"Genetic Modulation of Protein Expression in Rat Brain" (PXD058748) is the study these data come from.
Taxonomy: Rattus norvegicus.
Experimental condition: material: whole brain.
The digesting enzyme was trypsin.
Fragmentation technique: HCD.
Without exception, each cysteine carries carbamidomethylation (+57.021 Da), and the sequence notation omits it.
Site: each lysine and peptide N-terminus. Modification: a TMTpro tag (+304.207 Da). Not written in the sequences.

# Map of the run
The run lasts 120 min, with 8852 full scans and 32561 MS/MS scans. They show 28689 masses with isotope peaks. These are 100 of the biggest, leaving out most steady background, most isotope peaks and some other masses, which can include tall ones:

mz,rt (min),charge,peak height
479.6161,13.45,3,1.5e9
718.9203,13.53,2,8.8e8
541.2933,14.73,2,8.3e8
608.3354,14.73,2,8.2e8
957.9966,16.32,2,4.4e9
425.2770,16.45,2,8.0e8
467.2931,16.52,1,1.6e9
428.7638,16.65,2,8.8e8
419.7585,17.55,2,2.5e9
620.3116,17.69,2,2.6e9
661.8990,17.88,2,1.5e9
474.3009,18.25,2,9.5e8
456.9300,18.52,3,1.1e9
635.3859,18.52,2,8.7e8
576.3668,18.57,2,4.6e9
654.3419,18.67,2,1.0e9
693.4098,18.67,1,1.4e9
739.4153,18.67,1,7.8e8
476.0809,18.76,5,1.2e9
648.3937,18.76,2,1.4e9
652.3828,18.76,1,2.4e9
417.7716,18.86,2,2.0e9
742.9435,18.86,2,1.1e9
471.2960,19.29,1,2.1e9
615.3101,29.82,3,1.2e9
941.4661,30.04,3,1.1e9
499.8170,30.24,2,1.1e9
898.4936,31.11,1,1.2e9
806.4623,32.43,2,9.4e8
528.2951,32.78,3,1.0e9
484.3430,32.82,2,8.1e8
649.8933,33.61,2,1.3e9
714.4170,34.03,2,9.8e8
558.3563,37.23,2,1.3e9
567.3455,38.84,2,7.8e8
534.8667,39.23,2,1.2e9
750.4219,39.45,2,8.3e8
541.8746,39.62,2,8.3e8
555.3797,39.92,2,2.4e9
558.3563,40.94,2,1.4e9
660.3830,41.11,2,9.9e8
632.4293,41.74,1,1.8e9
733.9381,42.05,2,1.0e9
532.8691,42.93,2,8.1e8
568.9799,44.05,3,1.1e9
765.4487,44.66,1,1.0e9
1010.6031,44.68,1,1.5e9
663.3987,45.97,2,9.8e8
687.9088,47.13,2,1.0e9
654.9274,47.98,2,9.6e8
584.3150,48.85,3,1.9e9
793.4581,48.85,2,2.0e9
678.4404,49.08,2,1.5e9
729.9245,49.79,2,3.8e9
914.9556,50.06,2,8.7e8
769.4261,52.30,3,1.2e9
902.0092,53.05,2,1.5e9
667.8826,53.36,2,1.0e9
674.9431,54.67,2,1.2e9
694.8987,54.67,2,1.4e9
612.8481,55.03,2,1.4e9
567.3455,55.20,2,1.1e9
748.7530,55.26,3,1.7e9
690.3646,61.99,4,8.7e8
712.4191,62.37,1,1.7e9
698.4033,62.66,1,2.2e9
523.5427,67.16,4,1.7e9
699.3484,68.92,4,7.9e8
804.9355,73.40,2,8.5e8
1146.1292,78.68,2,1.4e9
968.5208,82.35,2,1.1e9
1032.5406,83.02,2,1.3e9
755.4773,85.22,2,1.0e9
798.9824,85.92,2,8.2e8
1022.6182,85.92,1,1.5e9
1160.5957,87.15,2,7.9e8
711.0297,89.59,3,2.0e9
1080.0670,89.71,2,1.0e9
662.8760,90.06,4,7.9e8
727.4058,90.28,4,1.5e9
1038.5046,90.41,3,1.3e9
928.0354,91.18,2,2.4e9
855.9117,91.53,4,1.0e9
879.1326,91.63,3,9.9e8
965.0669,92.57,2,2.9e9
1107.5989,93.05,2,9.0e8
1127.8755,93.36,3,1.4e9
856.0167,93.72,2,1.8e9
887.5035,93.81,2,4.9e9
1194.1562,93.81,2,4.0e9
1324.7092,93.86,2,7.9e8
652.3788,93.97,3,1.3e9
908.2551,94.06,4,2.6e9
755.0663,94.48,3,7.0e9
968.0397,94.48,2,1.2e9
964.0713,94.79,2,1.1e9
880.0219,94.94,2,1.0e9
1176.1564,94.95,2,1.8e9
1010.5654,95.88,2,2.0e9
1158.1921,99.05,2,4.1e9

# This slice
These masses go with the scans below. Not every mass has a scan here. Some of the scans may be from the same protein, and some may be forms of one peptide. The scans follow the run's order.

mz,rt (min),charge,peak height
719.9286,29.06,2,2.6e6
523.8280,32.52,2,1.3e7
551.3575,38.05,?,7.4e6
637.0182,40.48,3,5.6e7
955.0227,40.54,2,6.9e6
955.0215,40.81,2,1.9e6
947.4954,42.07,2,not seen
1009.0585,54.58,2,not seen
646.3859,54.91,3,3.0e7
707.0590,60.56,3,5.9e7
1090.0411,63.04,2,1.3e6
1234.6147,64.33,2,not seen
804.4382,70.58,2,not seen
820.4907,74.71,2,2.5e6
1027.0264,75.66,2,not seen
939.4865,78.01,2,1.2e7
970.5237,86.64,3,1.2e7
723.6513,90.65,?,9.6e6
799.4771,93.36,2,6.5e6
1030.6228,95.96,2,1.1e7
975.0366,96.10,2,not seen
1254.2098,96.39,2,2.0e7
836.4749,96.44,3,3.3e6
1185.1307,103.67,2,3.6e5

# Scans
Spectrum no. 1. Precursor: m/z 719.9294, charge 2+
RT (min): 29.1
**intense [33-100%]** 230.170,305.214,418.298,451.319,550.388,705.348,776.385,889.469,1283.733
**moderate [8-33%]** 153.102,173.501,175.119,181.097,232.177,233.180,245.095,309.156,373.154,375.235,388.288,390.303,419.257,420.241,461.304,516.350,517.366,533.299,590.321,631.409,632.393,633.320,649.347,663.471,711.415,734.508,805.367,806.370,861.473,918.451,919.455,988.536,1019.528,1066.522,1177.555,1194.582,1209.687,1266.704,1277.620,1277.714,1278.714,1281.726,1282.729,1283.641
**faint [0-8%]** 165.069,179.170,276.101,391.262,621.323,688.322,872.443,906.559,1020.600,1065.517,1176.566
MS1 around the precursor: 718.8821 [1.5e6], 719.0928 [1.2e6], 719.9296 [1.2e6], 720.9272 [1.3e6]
What each peak is:
451.319 → y1
550.388 → y2
663.471 → y3
734.508 → y4
906.559 → y6
1020.600 → y7
419.257 → b1
533.299 → b2
590.321 → b3
705.348 → b4
776.385 → b5
889.469 → b6
988.536 → b7
688.322 → b4-NH3
872.443 → b6-NH3
391.262 → a1
861.473 → a6
711.415 → precursor-NH3^2
305.214 → tag ion
Sequence: NNGDAIVK [99%]
From: RNA binding motif protein 12B (Rbm12b, D3ZM54)

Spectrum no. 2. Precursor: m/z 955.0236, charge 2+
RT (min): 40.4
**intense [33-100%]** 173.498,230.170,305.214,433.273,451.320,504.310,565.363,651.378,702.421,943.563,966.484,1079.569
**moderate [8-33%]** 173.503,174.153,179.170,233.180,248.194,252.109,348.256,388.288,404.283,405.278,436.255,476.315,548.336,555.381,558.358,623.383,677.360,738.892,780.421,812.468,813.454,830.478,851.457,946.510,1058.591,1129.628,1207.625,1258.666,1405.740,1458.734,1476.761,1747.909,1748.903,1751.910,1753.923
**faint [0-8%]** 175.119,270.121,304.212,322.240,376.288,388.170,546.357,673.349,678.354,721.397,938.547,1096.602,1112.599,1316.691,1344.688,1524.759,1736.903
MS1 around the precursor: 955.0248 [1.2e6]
What each peak is:
451.320 → y1
565.363 → y2
702.421 → y3
830.478 → y4
943.563 → y5
1058.591 → y6
1129.628 → y7
1258.666 → y8
1405.740 → y9
738.892 → y10^2
433.273 → b1
504.310 → b2
651.378 → b3
780.421 → b4
851.457 → b5
966.484 → b6
1079.569 → b7
1207.625 → b8
1344.688 → b9
1458.734 → b10
548.336 → y2-NH3
812.468 → y4-H2O
813.454 → y4-NH3
1112.599 → y7-NH3
405.278 → a1
476.315 → a2
623.383 → a3
1316.691 → a9
946.510 → precursor-NH3^2
252.109 → int(HN)
305.214 → tag ion
Sequence: QAFEADIQHNK [99%]
From: MAGUK p55 subfamily member 3 (Mpp3, O88954)

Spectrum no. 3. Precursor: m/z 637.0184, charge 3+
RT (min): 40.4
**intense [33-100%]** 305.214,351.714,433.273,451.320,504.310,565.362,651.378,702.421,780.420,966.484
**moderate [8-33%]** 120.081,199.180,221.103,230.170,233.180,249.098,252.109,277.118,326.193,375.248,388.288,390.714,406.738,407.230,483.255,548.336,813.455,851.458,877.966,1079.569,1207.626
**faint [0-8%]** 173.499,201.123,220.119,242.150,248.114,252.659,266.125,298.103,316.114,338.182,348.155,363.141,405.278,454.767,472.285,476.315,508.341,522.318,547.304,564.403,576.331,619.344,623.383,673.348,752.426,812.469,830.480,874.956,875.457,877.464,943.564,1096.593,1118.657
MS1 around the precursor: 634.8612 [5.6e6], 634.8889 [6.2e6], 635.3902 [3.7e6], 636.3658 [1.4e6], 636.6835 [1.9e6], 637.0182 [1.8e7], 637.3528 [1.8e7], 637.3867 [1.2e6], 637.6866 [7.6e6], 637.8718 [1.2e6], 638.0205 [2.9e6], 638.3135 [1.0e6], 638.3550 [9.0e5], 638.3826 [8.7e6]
Same neutral mass as scan 2, at another charge and at about the same time. Shared peaks include that scan's b6, b7, b8, y1, y2, y3, y4 and y5.
What each peak is:
451.320 → y1
565.362 → y2
702.421 → y3
351.714 → y3^2
830.480 → y4
943.564 → y5
472.285 → y5^2
433.273 → b1
504.310 → b2
651.378 → b3
780.420 → b4
851.458 → b5
966.484 → b6
1079.569 → b7
1207.626 → b8
548.336 → y2-NH3
812.469 → y4-H2O
813.455 → y4-NH3
407.230 → y4-NH3^2
405.278 → a1
476.315 → a2
623.383 → a3
752.426 → a4
242.150 → int(IQ)
252.109 → int(HN)
266.125 → int(QH)
277.118 → int(FE)
298.103 → int(EAD-H2O)
316.114 → int(EAD)
348.155 → int(AFE)
120.081 → immonium F
305.214 → tag ion
Sequence: QAFEADIQHNK [99%]
From: MAGUK p55 subfamily member 3 (Mpp3, O88954)

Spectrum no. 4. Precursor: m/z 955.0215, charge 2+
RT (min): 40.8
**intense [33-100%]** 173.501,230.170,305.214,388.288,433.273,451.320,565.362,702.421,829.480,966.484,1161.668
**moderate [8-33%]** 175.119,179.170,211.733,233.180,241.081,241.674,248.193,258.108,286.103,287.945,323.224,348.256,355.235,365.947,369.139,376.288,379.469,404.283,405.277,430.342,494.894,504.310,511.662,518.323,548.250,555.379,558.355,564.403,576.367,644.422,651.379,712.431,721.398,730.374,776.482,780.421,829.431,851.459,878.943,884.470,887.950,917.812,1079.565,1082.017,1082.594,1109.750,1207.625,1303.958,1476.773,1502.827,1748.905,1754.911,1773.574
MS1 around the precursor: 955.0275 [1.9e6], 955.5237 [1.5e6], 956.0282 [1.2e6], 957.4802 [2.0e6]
The same precursor as scan 2 and at about the same time. The peaks in common include scan 2's b4, b5, b6, b7, b8, y1, y2 and y3.
What each peak is:
451.320 → y1
565.362 → y2
702.421 → y3
1476.773 → y10
433.273 → b1
504.310 → b2
651.379 → b3
780.421 → b4
851.459 → b5
966.484 → b6
1079.565 → b7
1207.625 → b8
730.374 → y10-NH3^2
405.277 → a1
305.214 → tag ion
Sequence: QAFEADIQHNK [99%]
From: MAGUK p55 subfamily member 3 (Mpp3, O88954)

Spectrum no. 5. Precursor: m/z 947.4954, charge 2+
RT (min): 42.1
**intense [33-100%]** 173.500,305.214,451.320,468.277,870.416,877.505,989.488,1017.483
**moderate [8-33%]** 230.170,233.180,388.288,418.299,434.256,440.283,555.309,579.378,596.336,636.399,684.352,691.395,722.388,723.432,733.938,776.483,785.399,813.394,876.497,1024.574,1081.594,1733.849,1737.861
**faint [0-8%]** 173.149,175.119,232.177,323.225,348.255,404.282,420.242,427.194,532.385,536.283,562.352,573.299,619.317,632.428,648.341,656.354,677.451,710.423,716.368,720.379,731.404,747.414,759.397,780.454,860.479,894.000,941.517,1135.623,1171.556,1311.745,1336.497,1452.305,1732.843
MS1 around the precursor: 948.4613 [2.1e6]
What each peak is:
451.320 → y1
579.378 → y2
636.399 → y3
723.432 → y4
780.454 → y5
877.505 → y6
1024.574 → y7
1081.594 → y8
468.277 → b1
555.309 → b2
684.352 → b3
813.394 → b4
870.416 → b5
1017.483 → b6
1171.556 → b8
562.352 → y2-NH3
860.479 → y6-NH3
440.283 → a1
656.354 → a3
785.399 → a4
989.488 → a6
427.194 → int(PGSGQ)
305.214 → tag ion
Sequence: YSEEGFPGSGQK [99%]
From: RNA binding motif protein 12B (Rbm12b, D3ZM54)

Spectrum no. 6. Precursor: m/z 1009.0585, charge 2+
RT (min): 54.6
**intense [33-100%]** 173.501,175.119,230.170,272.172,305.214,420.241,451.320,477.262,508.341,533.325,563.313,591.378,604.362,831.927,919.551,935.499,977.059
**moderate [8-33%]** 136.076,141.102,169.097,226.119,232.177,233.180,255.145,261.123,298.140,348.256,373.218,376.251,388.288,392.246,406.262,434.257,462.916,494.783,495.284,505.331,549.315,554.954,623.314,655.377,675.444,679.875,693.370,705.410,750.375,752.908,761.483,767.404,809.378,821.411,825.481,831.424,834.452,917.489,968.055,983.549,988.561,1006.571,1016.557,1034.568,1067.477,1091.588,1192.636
What each peak is:
451.320 → y1
508.341 → y2
655.377 → y3
825.481 → y5
983.549 → y7
420.241 → b1
533.325 → b2
604.362 → b3
705.410 → b4
834.452 → b5
935.499 → b6
1034.568 → b7
1091.588 → b8
1192.636 → b9
591.378 → y3-CH4SO
761.483 → y5-CH4SO
919.551 → y7-CH4SO
917.489 → b6-H2O
1016.557 → b7-H2O
392.246 → a1
505.331 → a2
1006.571 → a7
977.059 → precursor-CH4SO^2
305.214 → tag ion
Sequence: DIATETVGTGIM[Oxidation]GK [99%]
From: Inositol polyphosphate 5-phosphatase OCRL (Ocrl, D3ZGS3)

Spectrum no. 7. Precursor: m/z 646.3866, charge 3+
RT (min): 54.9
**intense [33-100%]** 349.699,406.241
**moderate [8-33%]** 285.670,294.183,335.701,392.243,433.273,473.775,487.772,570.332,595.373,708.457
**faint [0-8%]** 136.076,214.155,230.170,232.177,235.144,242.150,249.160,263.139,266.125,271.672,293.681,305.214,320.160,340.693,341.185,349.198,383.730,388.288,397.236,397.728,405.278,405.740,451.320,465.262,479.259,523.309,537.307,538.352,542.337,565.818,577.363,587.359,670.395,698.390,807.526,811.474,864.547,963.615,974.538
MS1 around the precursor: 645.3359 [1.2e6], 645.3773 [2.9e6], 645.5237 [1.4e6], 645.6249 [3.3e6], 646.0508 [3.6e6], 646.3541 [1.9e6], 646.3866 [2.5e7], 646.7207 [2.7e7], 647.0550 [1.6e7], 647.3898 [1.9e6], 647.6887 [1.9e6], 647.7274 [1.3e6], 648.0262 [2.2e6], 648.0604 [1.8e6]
What each peak is:
451.320 → y1
538.352 → y2
595.373 → y3
708.457 → y4
807.526 → y5
864.547 → y6
963.615 → y7
433.273 → b1
570.332 → b2
285.670 → b2^2
698.390 → b3
349.699 → b3^2
811.474 → b4
406.241 → b4^2
974.538 → b5
487.772 → b5^2
537.307 → b6^2
565.818 → b7^2
577.363 → y3-H2O
340.693 → b3-H2O^2
341.185 → b3-NH3^2
397.236 → b4-H2O^2
397.728 → b4-NH3^2
479.259 → b5-NH3^2
405.278 → a1
542.337 → a2
670.395 → a3
214.155 → int(QL-CO)
235.144 → int(YV-CO)
242.150 → int(QL)
263.139 → int(YV)
266.125 → int(HQ)
320.160 → int(YVG)
136.076 → immonium Y
305.214 → tag ion
Sequence: QHQLYVGVLGSK [99%]
From: N(G),N(G)-dimethylarginine dimethylaminohydrolase 1 (Ddah1, O08557)

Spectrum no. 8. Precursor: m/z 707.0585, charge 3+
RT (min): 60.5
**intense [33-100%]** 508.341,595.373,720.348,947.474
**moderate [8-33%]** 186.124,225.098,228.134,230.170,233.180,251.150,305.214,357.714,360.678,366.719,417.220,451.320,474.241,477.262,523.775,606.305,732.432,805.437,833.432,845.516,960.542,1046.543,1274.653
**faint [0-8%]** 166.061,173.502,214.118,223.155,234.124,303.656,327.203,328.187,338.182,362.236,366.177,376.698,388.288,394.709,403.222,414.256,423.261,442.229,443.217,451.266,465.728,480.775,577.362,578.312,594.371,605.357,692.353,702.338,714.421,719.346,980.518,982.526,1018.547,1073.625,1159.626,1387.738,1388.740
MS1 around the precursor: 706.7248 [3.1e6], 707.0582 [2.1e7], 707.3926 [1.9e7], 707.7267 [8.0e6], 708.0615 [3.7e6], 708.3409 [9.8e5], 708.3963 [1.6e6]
What each peak is:
451.320 → y1
508.341 → y2
595.373 → y3
732.432 → y4
366.719 → y4^2
845.516 → y5
423.261 → y5^2
960.542 → y6
480.775 → y6^2
1073.625 → y7
362.236 → b1
477.262 → b2
606.305 → b3
720.348 → b4
833.432 → b5
947.474 → b6
1046.543 → b7
1159.626 → b8
1274.653 → b9
1387.738 → b10
577.362 → y3-H2O
714.421 → y4-H2O
357.714 → y4-H2O^2
414.256 → y5-H2O^2
702.338 → b4-H2O
578.312 → a3
692.353 → a4
805.437 → a5
1018.547 → a7
186.124 → int(NV-CO)
214.118 → int(NV)
223.155 → int(LH-CO)
225.098 → int(HS)
228.134 → int(NI)
251.150 → int(LH)
327.203 → int(INV)
328.187 → int(VLD)
338.182 → int(LHS)
366.177 → int(DLH)
442.229 → int(NVLD)
305.214 → tag ion
1388.740 → b10 iso1
Sequence: GDENINVLDLHSGK [99%]
From: NACHT and WD repeat domain containing 2 (Nwd2, A0A0G2JZT1)

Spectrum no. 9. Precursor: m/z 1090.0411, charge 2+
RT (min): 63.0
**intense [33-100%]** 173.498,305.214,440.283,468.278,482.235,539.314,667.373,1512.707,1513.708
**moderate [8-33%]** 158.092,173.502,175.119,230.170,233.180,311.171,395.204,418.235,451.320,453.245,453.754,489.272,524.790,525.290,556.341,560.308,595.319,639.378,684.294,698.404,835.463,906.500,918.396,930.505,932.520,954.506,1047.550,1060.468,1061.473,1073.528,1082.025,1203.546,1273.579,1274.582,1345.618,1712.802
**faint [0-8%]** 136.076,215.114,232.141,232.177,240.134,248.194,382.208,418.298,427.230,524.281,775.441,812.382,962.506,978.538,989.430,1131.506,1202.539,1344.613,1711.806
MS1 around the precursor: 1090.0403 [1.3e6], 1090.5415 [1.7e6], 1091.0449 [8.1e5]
What each peak is:
175.119 → y1
232.141 → y2
395.204 → y3
482.235 → y4
684.294 → y6
918.396 → y8
989.430 → y9
1060.468 → y10
1131.506 → y11
1202.539 → y12
1273.579 → y13
1344.613 → y14
1512.707 → y16
1711.806 → y18
468.278 → b1
539.314 → b2
667.373 → b3
835.463 → b5
906.500 → b6
158.092 → y1-NH3
215.114 → y2-NH3
440.283 → a1
639.378 → a3
240.134 → int(PAA)
311.171 → int(PAAA)
382.208 → int(PAAAA)
453.245 → int(PAAAAA)
136.076 → immonium Y
305.214 → tag ion
1061.473 → y10 iso1
Sequence: YAQPAAAAAAAAYSDSYGR [99%]
From: RNA binding protein fox-1 homolog (Rbfox3, A6HL63)

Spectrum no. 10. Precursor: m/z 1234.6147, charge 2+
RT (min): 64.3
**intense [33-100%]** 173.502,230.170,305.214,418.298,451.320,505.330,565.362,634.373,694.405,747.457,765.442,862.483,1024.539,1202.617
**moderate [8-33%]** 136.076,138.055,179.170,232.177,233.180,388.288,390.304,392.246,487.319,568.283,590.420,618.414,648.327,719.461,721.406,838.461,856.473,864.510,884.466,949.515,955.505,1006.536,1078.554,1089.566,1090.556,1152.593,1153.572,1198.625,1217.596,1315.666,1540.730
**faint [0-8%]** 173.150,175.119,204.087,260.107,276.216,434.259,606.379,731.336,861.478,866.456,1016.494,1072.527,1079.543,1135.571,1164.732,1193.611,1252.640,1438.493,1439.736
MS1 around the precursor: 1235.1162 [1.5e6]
What each peak is:
451.320 → y1
565.362 → y2
694.405 → y3
765.442 → y4
864.510 → y5
1024.539 → y6
1152.593 → y7
1315.666 → y8
418.298 → b1
505.330 → b2
618.414 → b3
747.457 → b4
862.483 → b5
949.515 → b6
1006.536 → b7
1153.572 → b8
487.319 → b2-H2O
1135.571 → b8-H2O
1252.640 → b9-CH4SO
1540.730 → b11-CH4SO
390.304 → a1
590.420 → a3
719.461 → a4
1202.617 → precursor-CH4SO^2
260.107 → int(CV)
136.076 → immonium Y
305.214 → tag ion
Sequence: LSLEDSGM[Oxidation]YQCVAENK [99%]
From: Contactin-2 (Cntn2, P22063)

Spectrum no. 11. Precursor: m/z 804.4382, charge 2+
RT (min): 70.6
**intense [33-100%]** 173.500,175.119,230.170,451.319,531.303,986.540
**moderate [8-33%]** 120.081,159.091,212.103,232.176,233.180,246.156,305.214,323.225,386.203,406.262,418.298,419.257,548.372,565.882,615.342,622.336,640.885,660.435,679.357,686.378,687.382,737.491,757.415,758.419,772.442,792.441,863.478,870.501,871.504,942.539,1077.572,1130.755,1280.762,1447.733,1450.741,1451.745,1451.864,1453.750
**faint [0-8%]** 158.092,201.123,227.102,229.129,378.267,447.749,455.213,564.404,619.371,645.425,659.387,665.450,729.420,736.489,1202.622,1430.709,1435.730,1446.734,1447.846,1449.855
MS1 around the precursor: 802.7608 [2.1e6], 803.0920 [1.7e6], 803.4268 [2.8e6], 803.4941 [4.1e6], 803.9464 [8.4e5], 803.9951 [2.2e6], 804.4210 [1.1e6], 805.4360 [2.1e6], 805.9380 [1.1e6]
What each peak is:
175.119 → y1
246.156 → y2
531.303 → y4
986.540 → y9
1202.622 → y11
406.262 → b1
622.336 → b3
679.357 → b4
792.441 → b5
863.478 → b6
1077.572 → b8
158.092 → y1-NH3
229.129 → y2-NH3
378.267 → a1
159.091 → immonium W
305.214 → tag ion
Sequence: TTDGLAVDWVAR [99%]
From: Low-density lipoprotein receptor-related protein 4 (Lrp4, Q9QYP1)

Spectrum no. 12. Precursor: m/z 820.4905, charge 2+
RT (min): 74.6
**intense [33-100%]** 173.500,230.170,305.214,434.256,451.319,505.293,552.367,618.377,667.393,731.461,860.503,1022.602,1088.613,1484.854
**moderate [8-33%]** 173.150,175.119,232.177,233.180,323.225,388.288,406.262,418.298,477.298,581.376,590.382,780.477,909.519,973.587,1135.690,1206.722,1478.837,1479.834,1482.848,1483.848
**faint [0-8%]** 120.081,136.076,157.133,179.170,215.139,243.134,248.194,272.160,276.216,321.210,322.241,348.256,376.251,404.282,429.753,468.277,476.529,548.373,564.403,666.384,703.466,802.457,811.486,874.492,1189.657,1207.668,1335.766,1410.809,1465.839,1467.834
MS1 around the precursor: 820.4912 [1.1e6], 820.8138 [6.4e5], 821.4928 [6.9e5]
What each peak is:
451.319 → y1
552.367 → y2
667.393 → y3
780.477 → y4
909.519 → y5
1022.602 → y6
1135.690 → y7
1206.722 → y8
434.256 → b1
505.293 → b2
618.377 → b3
731.461 → b4
860.503 → b5
973.587 → b6
1088.613 → b7
1189.657 → b8
406.262 → a1
477.298 → a2
590.382 → a3
703.466 → a4
811.486 → precursor-H2O^2
215.139 → int(LE-CO)
243.134 → int(LE)
305.214 → tag ion
Sequence: EAILELDTK [99%]
From: Tetratricopeptide repeat domain 21B (Ttc21b, A0A8I6GBB8)

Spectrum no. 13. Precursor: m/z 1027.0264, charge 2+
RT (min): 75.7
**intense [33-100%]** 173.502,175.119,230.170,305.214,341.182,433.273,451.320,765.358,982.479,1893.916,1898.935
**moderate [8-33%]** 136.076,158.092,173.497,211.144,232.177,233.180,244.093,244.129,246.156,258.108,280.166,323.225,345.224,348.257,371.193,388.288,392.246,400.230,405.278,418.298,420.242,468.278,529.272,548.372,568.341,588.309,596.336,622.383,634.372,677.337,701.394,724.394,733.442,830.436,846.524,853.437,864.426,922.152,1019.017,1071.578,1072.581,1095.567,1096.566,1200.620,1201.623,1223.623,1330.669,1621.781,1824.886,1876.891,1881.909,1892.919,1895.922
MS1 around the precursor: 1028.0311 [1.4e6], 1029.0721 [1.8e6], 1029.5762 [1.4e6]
What each peak is:
175.119 → y1
246.156 → y2
345.224 → y3
588.309 → y5
701.394 → y6
830.436 → y7
1071.578 → y9
1200.620 → y10
433.273 → b1
596.336 → b2
724.394 → b3
853.437 → b4
982.479 → b5
1095.567 → b6
1223.623 → b7
158.092 → y1-NH3
405.278 → a1
568.341 → a2
371.193 → int(EIQ)
136.076 → immonium Y
305.214 → tag ion
1072.581 → y9 iso1
1096.566 → b6 iso1
1201.623 → y10 iso1
Sequence: QYQEEIQELNEVAR [99%]
From: FGFR1 oncogene partner 2 homolog (Fgfr1op2, Q6TA25)

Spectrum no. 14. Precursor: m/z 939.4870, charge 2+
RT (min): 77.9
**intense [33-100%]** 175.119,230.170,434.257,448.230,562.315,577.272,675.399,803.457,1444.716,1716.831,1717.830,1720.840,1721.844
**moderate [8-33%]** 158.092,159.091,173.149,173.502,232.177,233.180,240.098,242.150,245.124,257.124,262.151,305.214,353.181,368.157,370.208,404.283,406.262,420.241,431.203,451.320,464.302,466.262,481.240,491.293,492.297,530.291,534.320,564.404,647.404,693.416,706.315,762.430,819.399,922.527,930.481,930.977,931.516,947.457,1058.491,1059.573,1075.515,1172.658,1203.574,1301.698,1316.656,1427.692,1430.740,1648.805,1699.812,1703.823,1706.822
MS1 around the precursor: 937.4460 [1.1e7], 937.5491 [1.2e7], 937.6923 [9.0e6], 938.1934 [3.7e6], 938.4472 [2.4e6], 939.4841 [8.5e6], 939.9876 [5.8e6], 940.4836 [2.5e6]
What each peak is:
175.119 → y1
262.151 → y2
448.230 → y3
577.272 → y4
706.315 → y5
819.399 → y6
947.457 → y7
1075.515 → y8
1203.574 → y9
1316.656 → y10
1444.716 → y11
434.257 → b1
562.315 → b2
675.399 → b3
803.457 → b4
931.516 → b5
1059.573 → b6
1172.658 → b7
1301.698 → b8
1430.740 → b9
158.092 → y1-NH3
245.124 → y2-NH3
431.203 → y3-NH3
1058.491 → y8-NH3
1427.692 → y11-NH3
406.262 → a1
534.320 → a2
647.404 → a3
930.481 → precursor-H2O^2
930.977 → precursor-NH3^2
242.150 → int(QL)
257.124 → int(QQ)
370.208 → int(QLQ)
159.091 → immonium W
305.214 → tag ion
Sequence: EQLQQQIEEWSR [99%]
From: MIA SH3 domain ER export factor 3 (Mia3, A0ABK0LMS4)

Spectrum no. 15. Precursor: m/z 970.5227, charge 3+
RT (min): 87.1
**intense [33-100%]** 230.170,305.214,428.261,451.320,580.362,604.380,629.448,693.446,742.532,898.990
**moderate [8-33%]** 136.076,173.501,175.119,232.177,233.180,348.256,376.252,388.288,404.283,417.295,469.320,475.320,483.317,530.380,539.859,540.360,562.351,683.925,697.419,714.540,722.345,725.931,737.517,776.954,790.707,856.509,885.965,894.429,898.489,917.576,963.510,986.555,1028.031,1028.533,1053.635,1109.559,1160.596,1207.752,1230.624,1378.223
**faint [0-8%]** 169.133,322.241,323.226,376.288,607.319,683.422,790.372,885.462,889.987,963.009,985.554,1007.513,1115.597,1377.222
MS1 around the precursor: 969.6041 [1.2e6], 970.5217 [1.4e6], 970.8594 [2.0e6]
What each peak is:
451.320 → y1
580.362 → y2
693.446 → y3
856.509 → y4
985.554 → y5
737.517 → b1
483.317 → b3^2
539.859 → b4^2
1207.752 → b5
604.380 → b5^2
697.419 → b6^2
725.931 → b7^2
898.489 → b10^2
963.009 → b11^2
562.351 → y2-H2O
136.076 → immonium Y
305.214 → tag ion
540.360 → b4^2 iso1
Sequence: KVELEWGTEDEEYLEK [99%]
From: Histone deacetylase 11 (Hdac11, A0ABK0KYX2)

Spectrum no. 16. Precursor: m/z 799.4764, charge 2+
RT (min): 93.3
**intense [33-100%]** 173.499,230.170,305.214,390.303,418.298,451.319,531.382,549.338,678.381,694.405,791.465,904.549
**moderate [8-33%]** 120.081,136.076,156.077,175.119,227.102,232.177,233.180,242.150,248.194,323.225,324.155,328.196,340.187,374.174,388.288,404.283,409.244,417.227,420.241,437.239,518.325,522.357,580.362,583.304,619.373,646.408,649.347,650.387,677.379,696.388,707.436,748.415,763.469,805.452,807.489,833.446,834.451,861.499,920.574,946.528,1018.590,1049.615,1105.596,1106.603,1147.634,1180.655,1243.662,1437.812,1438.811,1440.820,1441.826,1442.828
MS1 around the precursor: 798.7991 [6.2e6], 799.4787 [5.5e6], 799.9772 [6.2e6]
What each peak is:
451.319 → y1
580.362 → y2
694.405 → y3
807.489 → y4
920.574 → y5
1049.615 → y6
1180.655 → y7
418.298 → b1
549.338 → b2
678.381 → b3
791.465 → b4
904.549 → b5
1018.590 → b6
1147.634 → b7
677.379 → y3-NH3
390.303 → a1
650.387 → a3
763.469 → a4
374.174 → int(MEL)
305.214 → tag ion
Sequence: LMELLNEK [99%]
From: DEP domain containing MTOR-interacting protein (Deptor, F1M8Y4)

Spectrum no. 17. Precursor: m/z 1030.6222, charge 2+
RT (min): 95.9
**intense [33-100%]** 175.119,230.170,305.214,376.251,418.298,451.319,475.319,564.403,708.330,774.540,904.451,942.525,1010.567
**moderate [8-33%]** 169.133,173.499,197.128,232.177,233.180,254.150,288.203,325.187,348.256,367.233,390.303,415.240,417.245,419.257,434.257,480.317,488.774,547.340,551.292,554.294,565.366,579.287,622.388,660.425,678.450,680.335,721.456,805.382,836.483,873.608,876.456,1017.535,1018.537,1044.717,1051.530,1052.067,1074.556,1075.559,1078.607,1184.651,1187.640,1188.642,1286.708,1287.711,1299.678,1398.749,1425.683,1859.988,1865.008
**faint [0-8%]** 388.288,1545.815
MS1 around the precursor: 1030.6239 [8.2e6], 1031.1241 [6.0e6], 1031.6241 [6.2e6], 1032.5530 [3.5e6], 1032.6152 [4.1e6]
What each peak is:
451.319 → y1
564.403 → y2
774.540 → y4
873.608 → y5
419.257 → b1
579.287 → b2
708.330 → b3
805.382 → b4
904.451 → b5
1017.535 → b6
1074.556 → b7
1187.640 → b8
1286.708 → b9
551.292 → a2
680.335 → a3
876.456 → a5
367.233 → int(PVIG)
480.317 → int(PVIGL)
305.214 → tag ion
1018.537 → b6 iso1
1075.559 → b7 iso1
1188.642 → b8 iso1
Sequence: NCEPVIGLVPILK [99%]
From: Small ribosomal subunit protein uS7m (Mrps7, Q5I0K8)

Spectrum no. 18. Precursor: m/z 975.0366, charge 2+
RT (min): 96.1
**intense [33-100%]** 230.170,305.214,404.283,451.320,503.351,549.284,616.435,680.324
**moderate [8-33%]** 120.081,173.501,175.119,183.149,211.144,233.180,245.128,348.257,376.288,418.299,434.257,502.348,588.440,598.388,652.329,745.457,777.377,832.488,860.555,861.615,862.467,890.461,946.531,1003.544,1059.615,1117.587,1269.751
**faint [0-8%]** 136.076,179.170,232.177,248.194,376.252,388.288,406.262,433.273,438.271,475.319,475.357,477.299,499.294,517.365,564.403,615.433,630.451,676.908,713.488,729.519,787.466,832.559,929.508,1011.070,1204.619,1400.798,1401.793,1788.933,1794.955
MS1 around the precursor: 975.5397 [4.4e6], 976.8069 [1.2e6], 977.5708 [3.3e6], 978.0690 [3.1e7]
What each peak is:
451.320 → y1
598.388 → y2
745.457 → y3
832.488 → y4
946.531 → y5
1059.615 → y6
1269.751 → y8
1400.798 → y9
434.257 → b1
549.284 → b2
680.324 → b3
777.377 → b4
890.461 → b5
1003.544 → b6
1117.587 → b7
1204.619 → b8
929.508 → y5-NH3
406.262 → a1
652.329 → a3
862.467 → a5
183.149 → int(PI-CO)
211.144 → int(PI)
438.271 → int(PIIN)
120.081 → immonium F
305.214 → tag ion
1401.793 → y9 iso1
Sequence: EDMPIINSFFK [99%]
From: MIA SH3 domain ER export factor 3 (Mia3, A0ABK0LMS4)

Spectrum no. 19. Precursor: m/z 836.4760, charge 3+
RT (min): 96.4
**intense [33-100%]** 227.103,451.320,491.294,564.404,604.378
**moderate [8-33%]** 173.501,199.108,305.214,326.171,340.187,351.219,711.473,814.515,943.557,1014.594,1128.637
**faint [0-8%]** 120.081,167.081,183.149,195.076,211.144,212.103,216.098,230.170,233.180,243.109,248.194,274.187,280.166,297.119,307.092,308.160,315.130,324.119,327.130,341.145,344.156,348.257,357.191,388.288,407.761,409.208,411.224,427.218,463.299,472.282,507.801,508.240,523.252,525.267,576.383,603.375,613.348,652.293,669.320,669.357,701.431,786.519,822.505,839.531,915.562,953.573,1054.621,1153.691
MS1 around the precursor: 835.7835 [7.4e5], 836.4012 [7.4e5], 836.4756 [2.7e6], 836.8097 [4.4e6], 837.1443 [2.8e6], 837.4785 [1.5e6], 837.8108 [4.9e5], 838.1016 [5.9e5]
What each peak is:
451.320 → y1
564.404 → y2
711.473 → y3
839.531 → y4
953.573 → y5
1054.621 → y6
1153.691 → y7
491.294 → b1
604.378 → b2
701.431 → b3
814.515 → b4
943.557 → b5
1014.594 → b6
1128.637 → b7
822.505 → y4-NH3
463.299 → a1
576.383 → a2
786.519 → a4
915.562 → a5
183.149 → int(LP-CO)
199.108 → int(PE-CO)
211.144 → int(LP)
212.103 → int(NP)
216.098 → int(TN)
227.103 → int(PE)
243.109 → int(NQ)
297.119 → int(EAN-H2O)
308.160 → int(PEV-H2O)
315.130 → int(EAN)
326.171 → int(PEV)
340.187 → int(PLE)
341.145 → int(NPE)
344.156 → int(TNQ)
411.224 → int(PLEA)
427.218 → int(PEVT)
525.267 → int(PLEAN)
669.320 → int(PEVTNQ)
120.081 → immonium F
305.214 → tag ion
Sequence: WLPLEANPEVTNQFLK [99%]
From: Ubiquitin carboxyl-terminal hydrolase isozyme L3 (Uchl3, Q91Y78)

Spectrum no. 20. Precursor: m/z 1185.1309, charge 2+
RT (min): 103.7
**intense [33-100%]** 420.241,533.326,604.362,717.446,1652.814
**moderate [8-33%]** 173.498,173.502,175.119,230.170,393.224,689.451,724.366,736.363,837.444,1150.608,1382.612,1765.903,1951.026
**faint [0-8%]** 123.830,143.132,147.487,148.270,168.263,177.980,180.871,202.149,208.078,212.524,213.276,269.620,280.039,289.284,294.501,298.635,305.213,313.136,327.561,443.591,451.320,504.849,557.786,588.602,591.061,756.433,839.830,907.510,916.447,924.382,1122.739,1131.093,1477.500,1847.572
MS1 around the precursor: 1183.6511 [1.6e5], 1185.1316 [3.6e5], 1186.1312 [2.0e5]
What each peak is:
175.119 → y1
393.224 → y3
724.366 → y6
837.444 → y7
1150.608 → y10
1652.814 → y14
1765.903 → y15
420.241 → b1
533.326 → b2
604.362 → b3
717.446 → b4
689.451 → a4
305.213 → tag ion
Sequence: DLALPFEEAEILTTEAFR [99%]
From: RNA polymerase II-associated protein 1 (Rpap1, Q3T1I9)

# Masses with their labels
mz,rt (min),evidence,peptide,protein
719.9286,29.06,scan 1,NNGDAIVK,Rbm12b
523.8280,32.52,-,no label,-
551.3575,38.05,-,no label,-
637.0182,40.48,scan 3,QAFEADIQHNK,Mpp3
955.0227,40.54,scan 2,QAFEADIQHNK,Mpp3
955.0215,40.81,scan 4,QAFEADIQHNK,Mpp3
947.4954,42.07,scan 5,YSEEGFPGSGQK,Rbm12b
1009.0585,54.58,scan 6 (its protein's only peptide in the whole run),DIATETVGTGIM[Oxidation]GK,Ocrl (rests on one peptide)
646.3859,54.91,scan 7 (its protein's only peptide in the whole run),QHQLYVGVLGSK,Ddah1 (rests on one peptide)
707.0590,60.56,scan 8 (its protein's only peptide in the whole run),GDENINVLDLHSGK,Nwd2 (rests on one peptide)
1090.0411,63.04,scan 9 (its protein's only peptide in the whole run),YAQPAAAAAAAAYSDSYGR,Rbfox3 (rests on one peptide)
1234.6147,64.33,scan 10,LSLEDSGM[Oxidation]YQCVAENK,Cntn2
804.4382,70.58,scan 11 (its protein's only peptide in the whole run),TTDGLAVDWVAR,Lrp4 (rests on one peptide)
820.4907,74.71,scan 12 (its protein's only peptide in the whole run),EAILELDTK,Ttc21b (rests on one peptide)
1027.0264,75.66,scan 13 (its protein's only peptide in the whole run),QYQEEIQELNEVAR,Fgfr1op2 (rests on one peptide)
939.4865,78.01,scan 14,EQLQQQIEEWSR,Mia3
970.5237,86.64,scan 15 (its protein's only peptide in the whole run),KVELEWGTEDEEYLEK,Hdac11 (rests on one peptide)
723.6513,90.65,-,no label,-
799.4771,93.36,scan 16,LMELLNEK,Deptor
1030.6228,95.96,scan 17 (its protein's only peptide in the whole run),NCEPVIGLVPILK,Mrps7 (rests on one peptide)
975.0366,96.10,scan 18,EDMPIINSFFK,Mia3
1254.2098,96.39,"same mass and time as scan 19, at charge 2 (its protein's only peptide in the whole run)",WLPLEANPEVTNQFLK,Uchl3 (rests on one peptide)
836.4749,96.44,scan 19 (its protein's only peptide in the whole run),WLPLEANPEVTNQFLK,Uchl3 (rests on one peptide)
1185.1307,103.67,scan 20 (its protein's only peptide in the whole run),DLALPFEEAEILTTEAFR,Rpap1 (rests on one peptide)

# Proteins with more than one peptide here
- Scans 1 and 5: 2 peptides of RNA binding motif protein 12B (Rbm12b, D3ZM54). These scans cover residues 192-199 and 389-400 of its 843 residues.
- Scans 14 and 18: 2 peptides of MIA SH3 domain ER export factor 3 (Mia3, A0ABK0LMS4). These scans cover residues 908-918 and 1427-1438 of its 1968 residues.